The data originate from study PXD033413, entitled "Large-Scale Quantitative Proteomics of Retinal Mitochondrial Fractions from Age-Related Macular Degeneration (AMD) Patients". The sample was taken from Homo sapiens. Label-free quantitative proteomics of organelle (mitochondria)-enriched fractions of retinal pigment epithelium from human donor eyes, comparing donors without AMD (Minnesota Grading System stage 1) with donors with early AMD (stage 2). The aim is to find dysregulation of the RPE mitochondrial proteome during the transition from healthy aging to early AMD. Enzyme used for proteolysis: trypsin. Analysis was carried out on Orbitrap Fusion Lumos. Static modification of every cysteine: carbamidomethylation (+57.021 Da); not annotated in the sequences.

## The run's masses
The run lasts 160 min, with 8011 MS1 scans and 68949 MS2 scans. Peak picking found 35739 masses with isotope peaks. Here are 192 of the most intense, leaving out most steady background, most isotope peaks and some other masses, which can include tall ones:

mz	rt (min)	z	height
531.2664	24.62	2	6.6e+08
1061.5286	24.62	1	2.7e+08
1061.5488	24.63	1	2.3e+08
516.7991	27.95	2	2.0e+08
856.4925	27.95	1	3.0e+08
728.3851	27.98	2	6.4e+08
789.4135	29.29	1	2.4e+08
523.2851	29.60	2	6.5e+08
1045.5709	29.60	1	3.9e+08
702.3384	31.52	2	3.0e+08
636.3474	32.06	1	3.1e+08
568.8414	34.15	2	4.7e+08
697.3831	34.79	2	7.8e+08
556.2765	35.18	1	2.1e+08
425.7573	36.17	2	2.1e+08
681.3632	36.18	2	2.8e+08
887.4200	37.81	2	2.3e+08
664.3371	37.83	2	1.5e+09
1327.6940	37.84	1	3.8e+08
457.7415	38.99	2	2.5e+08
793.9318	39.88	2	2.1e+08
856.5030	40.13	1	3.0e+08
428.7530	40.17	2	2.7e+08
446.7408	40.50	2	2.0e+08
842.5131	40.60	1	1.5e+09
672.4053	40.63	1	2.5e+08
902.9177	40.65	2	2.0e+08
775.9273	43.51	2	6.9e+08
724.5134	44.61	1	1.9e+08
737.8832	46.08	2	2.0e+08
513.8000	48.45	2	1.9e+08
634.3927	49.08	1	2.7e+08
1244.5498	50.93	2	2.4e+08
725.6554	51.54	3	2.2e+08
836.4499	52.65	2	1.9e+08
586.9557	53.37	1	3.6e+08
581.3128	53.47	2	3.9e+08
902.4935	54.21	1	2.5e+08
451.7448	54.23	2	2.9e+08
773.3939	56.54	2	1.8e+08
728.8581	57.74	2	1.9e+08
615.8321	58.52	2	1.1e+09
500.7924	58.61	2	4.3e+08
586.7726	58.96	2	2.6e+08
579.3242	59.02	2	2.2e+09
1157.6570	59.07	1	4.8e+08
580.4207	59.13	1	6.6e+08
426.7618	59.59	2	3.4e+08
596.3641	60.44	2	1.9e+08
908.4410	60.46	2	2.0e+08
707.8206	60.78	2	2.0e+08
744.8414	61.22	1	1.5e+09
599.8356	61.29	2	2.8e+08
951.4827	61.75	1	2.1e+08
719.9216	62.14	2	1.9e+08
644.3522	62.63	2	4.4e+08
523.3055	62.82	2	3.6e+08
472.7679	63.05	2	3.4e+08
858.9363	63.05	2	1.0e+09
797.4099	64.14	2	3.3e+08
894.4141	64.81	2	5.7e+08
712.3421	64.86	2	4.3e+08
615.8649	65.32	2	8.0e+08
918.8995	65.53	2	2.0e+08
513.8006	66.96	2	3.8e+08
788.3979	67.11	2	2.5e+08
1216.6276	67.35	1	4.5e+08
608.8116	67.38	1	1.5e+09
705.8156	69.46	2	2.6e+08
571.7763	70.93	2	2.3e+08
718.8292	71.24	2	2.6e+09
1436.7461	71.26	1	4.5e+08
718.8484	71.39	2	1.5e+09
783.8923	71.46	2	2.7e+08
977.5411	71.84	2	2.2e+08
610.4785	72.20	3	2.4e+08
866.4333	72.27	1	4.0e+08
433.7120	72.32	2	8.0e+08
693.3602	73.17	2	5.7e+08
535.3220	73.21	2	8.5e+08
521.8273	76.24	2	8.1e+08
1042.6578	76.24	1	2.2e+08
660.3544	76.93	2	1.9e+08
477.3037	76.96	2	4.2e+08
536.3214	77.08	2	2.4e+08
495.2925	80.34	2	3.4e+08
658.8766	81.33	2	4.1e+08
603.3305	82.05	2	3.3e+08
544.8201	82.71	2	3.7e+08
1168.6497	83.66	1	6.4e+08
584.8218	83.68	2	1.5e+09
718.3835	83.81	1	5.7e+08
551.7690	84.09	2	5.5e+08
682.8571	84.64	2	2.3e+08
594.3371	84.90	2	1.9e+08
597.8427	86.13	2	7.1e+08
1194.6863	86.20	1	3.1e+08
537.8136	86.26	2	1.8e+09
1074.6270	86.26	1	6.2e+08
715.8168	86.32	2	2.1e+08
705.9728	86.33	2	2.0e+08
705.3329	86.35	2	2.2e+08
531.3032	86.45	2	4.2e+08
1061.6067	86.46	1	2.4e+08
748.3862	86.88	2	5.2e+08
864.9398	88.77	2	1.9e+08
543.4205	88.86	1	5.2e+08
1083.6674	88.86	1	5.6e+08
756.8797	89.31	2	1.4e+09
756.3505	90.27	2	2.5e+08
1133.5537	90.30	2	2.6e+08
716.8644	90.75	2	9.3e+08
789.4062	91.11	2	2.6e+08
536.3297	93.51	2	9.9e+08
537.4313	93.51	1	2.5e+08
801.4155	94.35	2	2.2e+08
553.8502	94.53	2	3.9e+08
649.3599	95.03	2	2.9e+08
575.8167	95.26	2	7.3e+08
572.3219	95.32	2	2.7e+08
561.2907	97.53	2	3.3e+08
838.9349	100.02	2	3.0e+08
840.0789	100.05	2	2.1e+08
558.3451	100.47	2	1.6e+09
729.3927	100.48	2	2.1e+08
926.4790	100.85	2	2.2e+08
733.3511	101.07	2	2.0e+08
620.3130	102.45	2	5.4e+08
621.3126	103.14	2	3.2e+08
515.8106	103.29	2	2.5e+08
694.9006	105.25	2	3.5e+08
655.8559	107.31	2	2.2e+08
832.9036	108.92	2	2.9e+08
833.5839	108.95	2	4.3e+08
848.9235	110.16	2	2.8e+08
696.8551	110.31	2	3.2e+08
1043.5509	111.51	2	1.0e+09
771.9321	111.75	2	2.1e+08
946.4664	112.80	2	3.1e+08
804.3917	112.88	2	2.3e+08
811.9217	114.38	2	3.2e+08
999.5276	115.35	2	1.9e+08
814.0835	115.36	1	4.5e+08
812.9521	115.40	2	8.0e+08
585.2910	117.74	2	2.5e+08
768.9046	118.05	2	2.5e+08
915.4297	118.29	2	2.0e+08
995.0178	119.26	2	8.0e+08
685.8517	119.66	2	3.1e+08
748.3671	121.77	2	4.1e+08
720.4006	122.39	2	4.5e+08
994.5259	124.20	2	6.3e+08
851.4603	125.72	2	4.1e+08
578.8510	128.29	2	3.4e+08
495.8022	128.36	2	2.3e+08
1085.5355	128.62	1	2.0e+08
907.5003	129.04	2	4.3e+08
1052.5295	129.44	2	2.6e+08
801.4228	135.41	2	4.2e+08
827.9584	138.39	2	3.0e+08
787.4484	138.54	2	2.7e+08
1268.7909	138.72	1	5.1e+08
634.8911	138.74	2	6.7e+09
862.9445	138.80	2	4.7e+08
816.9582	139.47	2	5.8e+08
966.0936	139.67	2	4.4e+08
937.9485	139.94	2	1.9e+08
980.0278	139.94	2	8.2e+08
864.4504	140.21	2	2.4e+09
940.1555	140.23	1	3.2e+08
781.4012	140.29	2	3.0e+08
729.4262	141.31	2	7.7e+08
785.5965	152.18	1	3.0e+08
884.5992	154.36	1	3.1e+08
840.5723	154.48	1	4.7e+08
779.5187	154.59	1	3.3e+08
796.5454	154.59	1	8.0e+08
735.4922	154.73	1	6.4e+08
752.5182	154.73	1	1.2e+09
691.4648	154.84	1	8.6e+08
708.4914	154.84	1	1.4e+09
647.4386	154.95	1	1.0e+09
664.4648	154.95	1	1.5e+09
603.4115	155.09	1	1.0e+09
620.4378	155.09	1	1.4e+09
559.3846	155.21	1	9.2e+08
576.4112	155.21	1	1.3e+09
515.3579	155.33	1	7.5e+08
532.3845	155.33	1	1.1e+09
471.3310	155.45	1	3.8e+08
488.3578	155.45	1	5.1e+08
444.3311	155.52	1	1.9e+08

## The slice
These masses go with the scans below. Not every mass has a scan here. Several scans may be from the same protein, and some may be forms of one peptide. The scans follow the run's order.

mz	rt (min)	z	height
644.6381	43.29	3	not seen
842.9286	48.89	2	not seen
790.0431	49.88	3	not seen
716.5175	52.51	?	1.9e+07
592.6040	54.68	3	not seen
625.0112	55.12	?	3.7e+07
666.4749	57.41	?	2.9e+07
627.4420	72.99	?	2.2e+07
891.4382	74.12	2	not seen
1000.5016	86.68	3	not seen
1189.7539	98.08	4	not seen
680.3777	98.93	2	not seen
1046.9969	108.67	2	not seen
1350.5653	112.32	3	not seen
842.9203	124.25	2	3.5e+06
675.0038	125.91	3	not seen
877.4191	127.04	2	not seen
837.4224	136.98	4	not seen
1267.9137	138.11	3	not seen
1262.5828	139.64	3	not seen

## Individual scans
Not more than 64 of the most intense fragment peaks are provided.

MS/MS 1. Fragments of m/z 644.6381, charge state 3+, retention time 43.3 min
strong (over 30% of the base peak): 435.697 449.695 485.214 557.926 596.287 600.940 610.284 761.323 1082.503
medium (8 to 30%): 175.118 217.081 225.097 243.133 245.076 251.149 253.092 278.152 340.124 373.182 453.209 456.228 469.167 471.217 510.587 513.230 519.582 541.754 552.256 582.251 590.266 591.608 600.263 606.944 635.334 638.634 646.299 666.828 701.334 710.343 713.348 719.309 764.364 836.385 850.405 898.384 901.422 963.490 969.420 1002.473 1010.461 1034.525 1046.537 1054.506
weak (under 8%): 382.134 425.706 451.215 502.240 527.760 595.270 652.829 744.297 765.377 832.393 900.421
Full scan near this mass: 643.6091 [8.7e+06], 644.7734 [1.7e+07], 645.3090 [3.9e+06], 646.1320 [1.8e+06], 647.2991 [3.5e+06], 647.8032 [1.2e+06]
ID: RTDLCDHALHISHDEL
P(correct): 0.99
Next best: n/a
Peak assignments: 513.230 y4, 600.263 y5, 713.348 y6, 850.405 y7, 425.706 y7^2, 963.490 y8, 1034.525 y9, 373.182 b3, 646.299 b5, 761.323 b6, 898.384 b7, 449.695 b7^2, 969.420 b8, 485.214 b8^2, 1082.503 b9, 541.754 b9^2, 610.284 b10^2, 666.828 b11^2, 710.343 b12^2, 836.385 b14^2, 243.133 y2-18, 582.251 y5-18, 832.393 y7-18, 744.297 b6-17, 701.334 b12-18^2, 1054.506 a9, 638.634 precursor-18^3, 217.081 internal TD, 225.097 internal SH, 245.076 internal DE, 251.149 internal LH, 253.092 internal DH, 340.124 internal SHD, 382.134 internal HDE, 453.209 internal ISHD, 469.167 internal SHDE

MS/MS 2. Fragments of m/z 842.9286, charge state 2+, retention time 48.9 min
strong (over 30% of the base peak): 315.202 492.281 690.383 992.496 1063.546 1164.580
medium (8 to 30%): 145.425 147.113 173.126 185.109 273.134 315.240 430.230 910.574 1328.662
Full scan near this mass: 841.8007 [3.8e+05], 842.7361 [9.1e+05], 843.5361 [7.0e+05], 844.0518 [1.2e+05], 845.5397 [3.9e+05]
ID: LSRYTAGSASPTPTFK isolated at M+1
P(correct): 0.85
Next best: none of these (0.15)
Peak assignments: 147.113 y1, 492.281 y4, 690.383 y6, 992.496 y10, 1063.546 y11, 1164.580 y12, 173.126 a2

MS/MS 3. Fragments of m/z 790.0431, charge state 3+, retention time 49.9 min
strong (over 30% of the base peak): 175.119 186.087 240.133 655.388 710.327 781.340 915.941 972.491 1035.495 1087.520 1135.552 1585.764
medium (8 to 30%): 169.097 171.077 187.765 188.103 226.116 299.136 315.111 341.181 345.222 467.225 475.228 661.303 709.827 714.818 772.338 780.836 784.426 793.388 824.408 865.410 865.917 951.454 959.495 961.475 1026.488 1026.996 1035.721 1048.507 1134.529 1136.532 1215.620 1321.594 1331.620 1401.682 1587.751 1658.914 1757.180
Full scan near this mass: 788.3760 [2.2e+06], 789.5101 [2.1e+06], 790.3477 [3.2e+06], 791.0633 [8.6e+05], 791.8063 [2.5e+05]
ID: [Acetyl]-AGQPAATGSPSADKDGMEPNVVAR
P(correct): 0.99
Next best: n/a
Peak assignments: 175.119 y1, 345.222 y3, 655.388 y6, 784.426 y7, 972.491 y9, 1087.520 y10, 1215.620 y11, 1401.682 y13, 1585.764 y15, 793.388 y15^2, 865.410 y17^2, 915.941 y18^2, 951.454 y19^2, 1035.495 y21^2, 171.077 b2, 299.136 b3, 467.225 b5, 1026.488 y21-18^2, 1026.996 y21-17^2, 169.097 internal PA, 186.087 internal GQ, 226.116 internal QP, 240.133 internal PAA, 341.181 internal PAAT, 865.917 y17^2+i

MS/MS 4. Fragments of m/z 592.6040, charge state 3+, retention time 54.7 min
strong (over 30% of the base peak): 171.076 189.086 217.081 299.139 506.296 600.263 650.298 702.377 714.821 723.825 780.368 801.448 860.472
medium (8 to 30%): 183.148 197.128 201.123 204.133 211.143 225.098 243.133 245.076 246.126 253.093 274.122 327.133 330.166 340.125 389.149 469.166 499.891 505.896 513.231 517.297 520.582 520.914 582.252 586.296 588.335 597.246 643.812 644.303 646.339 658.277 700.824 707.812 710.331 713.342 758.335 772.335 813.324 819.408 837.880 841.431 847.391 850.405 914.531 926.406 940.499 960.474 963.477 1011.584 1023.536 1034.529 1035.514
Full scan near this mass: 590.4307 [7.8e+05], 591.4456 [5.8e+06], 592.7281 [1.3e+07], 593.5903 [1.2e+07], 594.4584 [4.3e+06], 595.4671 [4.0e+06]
Against scan 1, this peptide measures about 156.10 Da lighter. Shared peaks include scan 1's y4, y5, y6, y7 and y9. Moved by the same mass, divided by the ion's charge: that scan's b3 to 217.081 (b2 here), b8 to 813.324 (b7 here), b9 to 926.406 (b8 here), b14^2 to 758.335 (b13^2 here).
ID: TDLCDHALHISHDEL
P(correct): 0.99
Next best: n/a
Peak assignments: 513.231 y4, 600.263 y5, 713.342 y6, 850.405 y7, 1034.529 y9, 586.296 y10^2, 643.812 y11^2, 723.825 y12^2, 780.368 y13^2, 520.582 y13^3, 837.880 y14^2, 217.081 b2, 330.166 b3, 813.324 b7, 926.406 b8, 700.824 b12^2, 758.335 b13^2, 243.133 y2-18, 582.252 y5-18, 714.821 y12-18^2, 189.086 a2, 340.125 internal SHD, 389.149 internal DLC, 469.166 internal SHDE, 520.914 y13^3+i
Likely also present: SSPLVNAALEGK (2+, m/z 593.33): 204.133 y2, 517.297 y5, 588.335 y6, 702.377 y7, 801.448 y8, 914.531 y9, 1011.584 y10

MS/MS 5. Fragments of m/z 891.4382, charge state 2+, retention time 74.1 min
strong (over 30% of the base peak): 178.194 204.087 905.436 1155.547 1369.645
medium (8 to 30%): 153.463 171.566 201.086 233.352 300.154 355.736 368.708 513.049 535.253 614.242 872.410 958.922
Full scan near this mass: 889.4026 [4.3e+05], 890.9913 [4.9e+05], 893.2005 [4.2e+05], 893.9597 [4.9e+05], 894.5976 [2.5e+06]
ID: AEVIDVSYGMADDLKR
P(correct): 0.90
Next best: n/a
Peak assignments: 905.436 y8, 1155.547 y10, 1369.645 y12, 201.086 b2, 300.154 b3

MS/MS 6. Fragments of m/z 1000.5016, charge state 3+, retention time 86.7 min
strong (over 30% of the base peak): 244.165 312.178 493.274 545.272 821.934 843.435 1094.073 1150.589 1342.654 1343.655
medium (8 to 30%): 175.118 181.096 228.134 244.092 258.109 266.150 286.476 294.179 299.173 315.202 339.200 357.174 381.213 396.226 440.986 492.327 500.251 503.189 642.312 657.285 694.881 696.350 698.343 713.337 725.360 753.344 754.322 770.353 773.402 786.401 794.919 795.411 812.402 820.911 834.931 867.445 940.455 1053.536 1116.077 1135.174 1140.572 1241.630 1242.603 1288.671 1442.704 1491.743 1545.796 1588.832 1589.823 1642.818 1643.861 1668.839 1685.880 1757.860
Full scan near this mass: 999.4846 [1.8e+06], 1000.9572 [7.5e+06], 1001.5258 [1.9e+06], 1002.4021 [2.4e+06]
ID: LNEQEGVPSVFNPPPSR[Deamidated]PLQVNTADHR
P(correct): 0.90
Next best: n/a
Peak assignments: 175.118 y1, 312.178 y2, 713.337 y6, 812.402 y7, 940.455 y8, 1150.589 y10, 1491.743 y13, 1588.832 y14, 794.919 y14^2, 1685.880 y15, 843.435 y15^2, 228.134 b2, 357.174 b3, 770.353 b7, 1053.536 b10, 786.401 y14-17^2, 1668.839 y15-17, 834.931 y15-17^2, 753.344 b7-17, 339.200 internal PLQ, 545.272 internal PSVFN, 1589.823 y14+i

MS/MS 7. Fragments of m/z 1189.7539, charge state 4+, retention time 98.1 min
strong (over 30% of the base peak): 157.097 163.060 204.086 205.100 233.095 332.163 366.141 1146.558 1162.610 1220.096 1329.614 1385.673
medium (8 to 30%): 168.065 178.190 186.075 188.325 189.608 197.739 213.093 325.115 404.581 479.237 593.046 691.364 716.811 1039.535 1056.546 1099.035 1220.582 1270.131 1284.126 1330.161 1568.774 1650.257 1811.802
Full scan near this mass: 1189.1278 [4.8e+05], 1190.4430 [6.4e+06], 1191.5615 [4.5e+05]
ID: TMVFPVMYLN[Glycan:HexNAc2Hex11]ESVHIDKETASR
P(correct): 0.90
Next best: n/a
Peak assignments: 691.364 y6, 1056.546 y9, 233.095 b2, 332.163 b3, 479.237 b4, 1039.535 y9-17, 205.100 a2, 168.065 HexNAc-2H2O oxonium, 186.075 HexNAc-H2O oxonium, 204.086 HexNAc oxonium, 366.141 HexHexNAc oxonium, 1284.126 Y0^2, 1385.673 Y1^2

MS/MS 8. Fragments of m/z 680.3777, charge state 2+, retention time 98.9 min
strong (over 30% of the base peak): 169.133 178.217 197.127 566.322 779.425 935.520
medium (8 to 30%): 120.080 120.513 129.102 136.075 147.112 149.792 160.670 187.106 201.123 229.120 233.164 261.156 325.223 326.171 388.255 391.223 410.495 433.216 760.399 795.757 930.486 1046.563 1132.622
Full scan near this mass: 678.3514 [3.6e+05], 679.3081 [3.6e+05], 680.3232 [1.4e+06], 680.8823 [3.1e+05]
ID: IDPVGVDYILQK
P(correct): 0.99
Next best: n/a
Peak assignments: 147.112 y1, 388.255 y3, 779.425 y6, 935.520 y8, 566.322 y10^2, 229.120 b2, 326.171 b3, 129.102 y1-18, 201.123 a2, 136.075 imm Y

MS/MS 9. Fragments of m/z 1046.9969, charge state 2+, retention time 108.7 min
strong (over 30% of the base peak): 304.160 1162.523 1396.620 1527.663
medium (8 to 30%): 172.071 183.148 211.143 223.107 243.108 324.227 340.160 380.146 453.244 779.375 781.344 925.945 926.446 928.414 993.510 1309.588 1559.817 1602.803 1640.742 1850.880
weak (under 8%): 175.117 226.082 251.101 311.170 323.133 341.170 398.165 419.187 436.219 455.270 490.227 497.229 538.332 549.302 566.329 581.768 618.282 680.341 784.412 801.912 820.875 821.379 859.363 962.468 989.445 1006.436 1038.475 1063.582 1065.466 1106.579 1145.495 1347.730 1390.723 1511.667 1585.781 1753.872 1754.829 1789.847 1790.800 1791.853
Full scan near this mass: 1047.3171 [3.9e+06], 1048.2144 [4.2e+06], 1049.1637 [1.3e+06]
ID: NGAPIIMSFPHFYQADER
P(correct): 0.99
Next best: n/a
Peak assignments: 175.117 y1, 304.160 y2, 419.187 y3, 490.227 y4, 618.282 y5, 781.344 y6, 928.414 y7, 1065.466 y8, 1162.523 y9, 581.768 y9^2, 1309.588 y10, 1396.620 y11, 1527.663 y12, 1640.742 y13, 820.875 y13^2, 1850.880 y15, 925.945 y15^2, 172.071 b2, 243.108 b3, 340.160 b4, 453.244 b5, 566.329 b6, 1789.847 b16, 1145.495 y9-17, 226.082 b3-17, 323.133 b4-17, 436.219 b5-17, 549.302 b6-17, 680.341 b7-17, 538.332 a6, 1038.475 precursor-17^2, 183.148 internal PI-28, 211.143 internal PI, 324.227 internal PII, 455.270 internal PIIM, 821.379 y13^2+i, 926.446 y15^2+i

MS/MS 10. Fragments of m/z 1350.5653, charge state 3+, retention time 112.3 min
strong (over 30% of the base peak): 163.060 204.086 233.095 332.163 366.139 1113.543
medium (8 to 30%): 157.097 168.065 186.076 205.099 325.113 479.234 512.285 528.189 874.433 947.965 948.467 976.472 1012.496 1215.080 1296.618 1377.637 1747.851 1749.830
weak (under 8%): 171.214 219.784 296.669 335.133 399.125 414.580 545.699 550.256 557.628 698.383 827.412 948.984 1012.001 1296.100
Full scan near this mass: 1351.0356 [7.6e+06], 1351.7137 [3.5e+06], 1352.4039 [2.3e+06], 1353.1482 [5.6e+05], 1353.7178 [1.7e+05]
ID: TMVFPVMYLN[Glycan:HexNAc2Hex10]ESVHIDK
P(correct): 0.90
Next best: n/a
Peak assignments: 512.285 y4, 698.383 y6, 827.412 y7, 233.095 b2, 332.163 b3, 479.234 b4, 205.099 a2, 168.065 HexNAc-2H2O oxonium, 186.076 HexNAc-H2O oxonium, 204.086 HexNAc oxonium, 366.139 HexHexNAc oxonium, 528.189 Hex2HexNAc oxonium, 1012.001 Y0^2, 1113.543 Y1^2, 1215.080 Y2^2, 1296.100 Y3^2, 1012.496 Y0^2+i

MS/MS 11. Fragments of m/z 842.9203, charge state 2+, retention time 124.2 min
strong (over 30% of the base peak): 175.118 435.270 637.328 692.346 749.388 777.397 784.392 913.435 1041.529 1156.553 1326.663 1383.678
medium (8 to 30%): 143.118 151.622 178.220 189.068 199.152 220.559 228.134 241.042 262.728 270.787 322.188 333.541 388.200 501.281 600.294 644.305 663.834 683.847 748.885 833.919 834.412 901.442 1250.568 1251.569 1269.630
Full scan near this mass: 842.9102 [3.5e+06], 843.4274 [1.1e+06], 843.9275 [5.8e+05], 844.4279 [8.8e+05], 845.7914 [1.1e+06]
ID: MGIGGLDKEFSDIFR
P(correct): 0.99
Next best: n/a
Peak assignments: 175.118 y1, 322.188 y2, 435.270 y3, 637.328 y5, 784.392 y6, 913.435 y7, 1041.529 y8, 1156.553 y9, 1269.630 y10, 1326.663 y11, 663.834 y11^2, 1383.678 y12, 692.346 y12^2, 748.885 y13^2, 777.397 y14^2, 189.068 b2, 644.305 b7, 901.442 b9, 1250.568 b12, 833.919 precursor-18^2, 834.412 precursor-17^2, 228.134 internal GIG, 749.388 y13^2+i, 1251.569 b12+i

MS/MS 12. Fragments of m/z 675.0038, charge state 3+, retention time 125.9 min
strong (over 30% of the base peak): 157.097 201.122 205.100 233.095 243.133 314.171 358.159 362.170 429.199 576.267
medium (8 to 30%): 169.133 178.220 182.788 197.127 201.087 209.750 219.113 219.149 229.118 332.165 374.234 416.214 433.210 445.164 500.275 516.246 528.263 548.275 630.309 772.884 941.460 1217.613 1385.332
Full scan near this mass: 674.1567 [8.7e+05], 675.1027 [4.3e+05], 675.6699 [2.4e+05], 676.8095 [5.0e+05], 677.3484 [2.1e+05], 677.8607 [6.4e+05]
ID: TMVFPVMYLNESVHIDK
P(correct): 0.90
Next best: n/a
Peak assignments: 941.460 y8, 1217.613 y10, 772.884 y13^2, 233.095 b2, 332.165 b3, 205.100 a2

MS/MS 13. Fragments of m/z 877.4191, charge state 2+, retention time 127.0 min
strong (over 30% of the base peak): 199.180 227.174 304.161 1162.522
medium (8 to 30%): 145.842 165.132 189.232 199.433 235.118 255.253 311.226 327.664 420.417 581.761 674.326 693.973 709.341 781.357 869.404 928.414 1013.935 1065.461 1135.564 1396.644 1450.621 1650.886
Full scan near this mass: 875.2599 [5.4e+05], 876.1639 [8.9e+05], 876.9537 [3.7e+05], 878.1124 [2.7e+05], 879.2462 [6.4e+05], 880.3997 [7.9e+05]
Compared with scan 9, this peptide measures about 339.16 Da lighter. The peaks in common include that scan's y2, y6, y7, y8, y9, y9^2 and y11. Moved by the same mass: that scan's b6 to 227.174 (b2 here).
ID: IIMSFPHFYQADER
P(correct): 0.99
Next best: n/a
Peak assignments: 304.161 y2, 781.357 y6, 928.414 y7, 1065.461 y8, 1162.522 y9, 581.761 y9^2, 1396.644 y11, 227.174 b2, 199.180 a2, 235.118 internal PH

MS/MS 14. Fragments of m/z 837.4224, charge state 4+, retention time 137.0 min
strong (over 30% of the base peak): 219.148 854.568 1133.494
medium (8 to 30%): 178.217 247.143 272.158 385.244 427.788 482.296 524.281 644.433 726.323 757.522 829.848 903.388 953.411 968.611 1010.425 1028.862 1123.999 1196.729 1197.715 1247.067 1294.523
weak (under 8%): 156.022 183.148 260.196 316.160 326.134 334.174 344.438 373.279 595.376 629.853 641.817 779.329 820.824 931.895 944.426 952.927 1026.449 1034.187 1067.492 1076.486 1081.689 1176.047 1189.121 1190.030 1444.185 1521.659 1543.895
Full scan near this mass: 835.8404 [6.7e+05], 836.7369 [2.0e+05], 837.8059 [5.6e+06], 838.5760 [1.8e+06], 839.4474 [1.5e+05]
ID: FVSAIEGMHPNQED[Dehydrated]HETFVDINPLTGIILK
P(correct): 0.15
Next best: FVSAIE[Dehydrated]GMHPNQEDHETFVDINPLTGIILK (0.05); FVSAIEGMHPNQE[Dehydrated]DHETFVDINPLTGIILK (0.05); FVSAIEGMHPNQEDHE[Dehydrated]TFVDINPLTGIILK (0.05); none of these (0.70)
Localization is not certain.
Peak assignments (top candidate): 260.196 y2, 373.279 y3, 644.433 y6, 757.522 y7, 854.568 y8, 427.788 y8^2, 968.611 y9, 1081.689 y10, 1196.729 y11, 1543.895 y14, 1034.187 y28^3, 247.143 b2, 334.174 b3, 952.927 b17^2, 1026.449 b18^2, 1133.494 b20^2, 1190.030 b21^2, 1247.067 b22^2, 316.160 b3-18, 219.148 a2, 272.158 internal SAI, 385.244 internal LTGI, 482.296 internal PLTGI, 595.376 internal PLTGII

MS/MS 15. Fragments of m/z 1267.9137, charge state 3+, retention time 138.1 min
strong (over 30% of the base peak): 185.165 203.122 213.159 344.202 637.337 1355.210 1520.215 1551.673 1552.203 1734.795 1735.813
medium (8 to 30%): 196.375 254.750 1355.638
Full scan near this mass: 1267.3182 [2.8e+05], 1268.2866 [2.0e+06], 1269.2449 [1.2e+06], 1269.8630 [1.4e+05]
ID: VLMVEEPSM[Oxidation]NLEWLYGCPPPYHTFEEPVYMK
P(correct): 0.60
Next best: none of these (0.40)
Peak assignments: 637.337 y5, 1734.795 y14, 213.159 b2, 344.202 b3, 185.165 a2, 1735.813 y14+i

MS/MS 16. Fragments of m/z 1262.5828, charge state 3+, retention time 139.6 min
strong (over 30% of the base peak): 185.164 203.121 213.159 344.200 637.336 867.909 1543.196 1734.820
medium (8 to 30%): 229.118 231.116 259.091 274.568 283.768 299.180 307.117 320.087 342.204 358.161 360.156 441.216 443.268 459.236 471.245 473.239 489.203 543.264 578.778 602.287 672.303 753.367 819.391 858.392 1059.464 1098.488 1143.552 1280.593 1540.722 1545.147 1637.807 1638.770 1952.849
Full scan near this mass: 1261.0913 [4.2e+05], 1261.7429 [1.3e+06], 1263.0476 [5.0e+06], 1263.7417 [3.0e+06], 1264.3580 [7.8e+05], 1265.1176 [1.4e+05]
ID: VLMVEEPSMNLEWLYGCPPPYHTFEEPVYMK
P(correct): 0.90
Next best: n/a
Peak assignments: 441.216 y3, 637.336 y5, 1143.552 y9, 1280.593 y10, 1540.722 y12, 819.391 y13^2, 1734.820 y14, 867.909 y14^2, 1543.196 y25^2, 213.159 b2, 344.200 b3, 443.268 b4, 185.164 a2, 203.121 internal MV-28, 229.118 internal VE, 231.116 internal MV, 259.091 internal EE, 358.161 internal VEE, 360.156 internal MVE, 473.239 internal LMVE, 489.203 internal MVEE, 672.303 internal PSMNLE

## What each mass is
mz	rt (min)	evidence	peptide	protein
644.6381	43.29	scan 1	RTDLCDHALHISHDEL	CNPY2
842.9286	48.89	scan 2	LSRYTAGSASPTPTFK isolated at M+1	BLTP1
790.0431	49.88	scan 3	[Acetyl]-AGQPAATGSPSADKDGMEPNVVAR	C3orf33
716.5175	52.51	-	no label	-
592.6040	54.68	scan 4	TDLCDHALHISHDEL	CNPY2
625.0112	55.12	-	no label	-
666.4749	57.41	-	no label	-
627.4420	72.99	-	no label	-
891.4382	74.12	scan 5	AEVIDVSYGMADDLKR	NAALADL2
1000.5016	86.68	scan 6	LNEQEGVPSVFNPPPSR[Deamidated]PLQVNTADHR	FAF2
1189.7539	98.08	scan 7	TMVFPVMYLN[Glycan:HexNAc2Hex11]ESVHIDKETASR	SCARB2
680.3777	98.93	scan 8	IDPVGVDYILQK	BLTP1
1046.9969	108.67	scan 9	NGAPIIMSFPHFYQADER	SCARB2
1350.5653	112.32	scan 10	TMVFPVMYLN[Glycan:HexNAc2Hex10]ESVHIDK	SCARB2
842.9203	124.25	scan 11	MGIGGLDKEFSDIFR	NSF
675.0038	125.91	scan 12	TMVFPVMYLNESVHIDK	SCARB2
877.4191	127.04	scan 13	IIMSFPHFYQADER	SCARB2
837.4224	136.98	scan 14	FVSAIEGMHPNQED[Dehydrated]HETFVDINPLTGIILK (only a guess)	SCARB2, if the peptide is right
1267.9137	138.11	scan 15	VLMVEEPSM[Oxidation]NLEWLYGCPPPYHTFEEPVYMK (uncertain)	MT-CO1, if the peptide is right
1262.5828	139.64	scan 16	VLMVEEPSMNLEWLYGCPPPYHTFEEPVYMK	MT-CO1

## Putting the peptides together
- Scans 1 and 4: 2 peptides of Protein canopy homolog 2 (CNPY2, Q9Y2B0). These scans cover residues 167-182 of its 182 residues.
- Scans 2 and 8: 2 peptides of Bridge-like lipid transfer protein family member 1 (BLTP1, Q2LD37). These scans cover residues 2594-2609 and 4943-4954 of its 5005 residues.
- Scans 7, 9, 10, 12 and 13: 4 peptides of Lysosome membrane protein 2 (SCARB2, Q14108). These scans cover residues 331-348 and 403-424 of its 478 residues. Scan 14 may belong here too.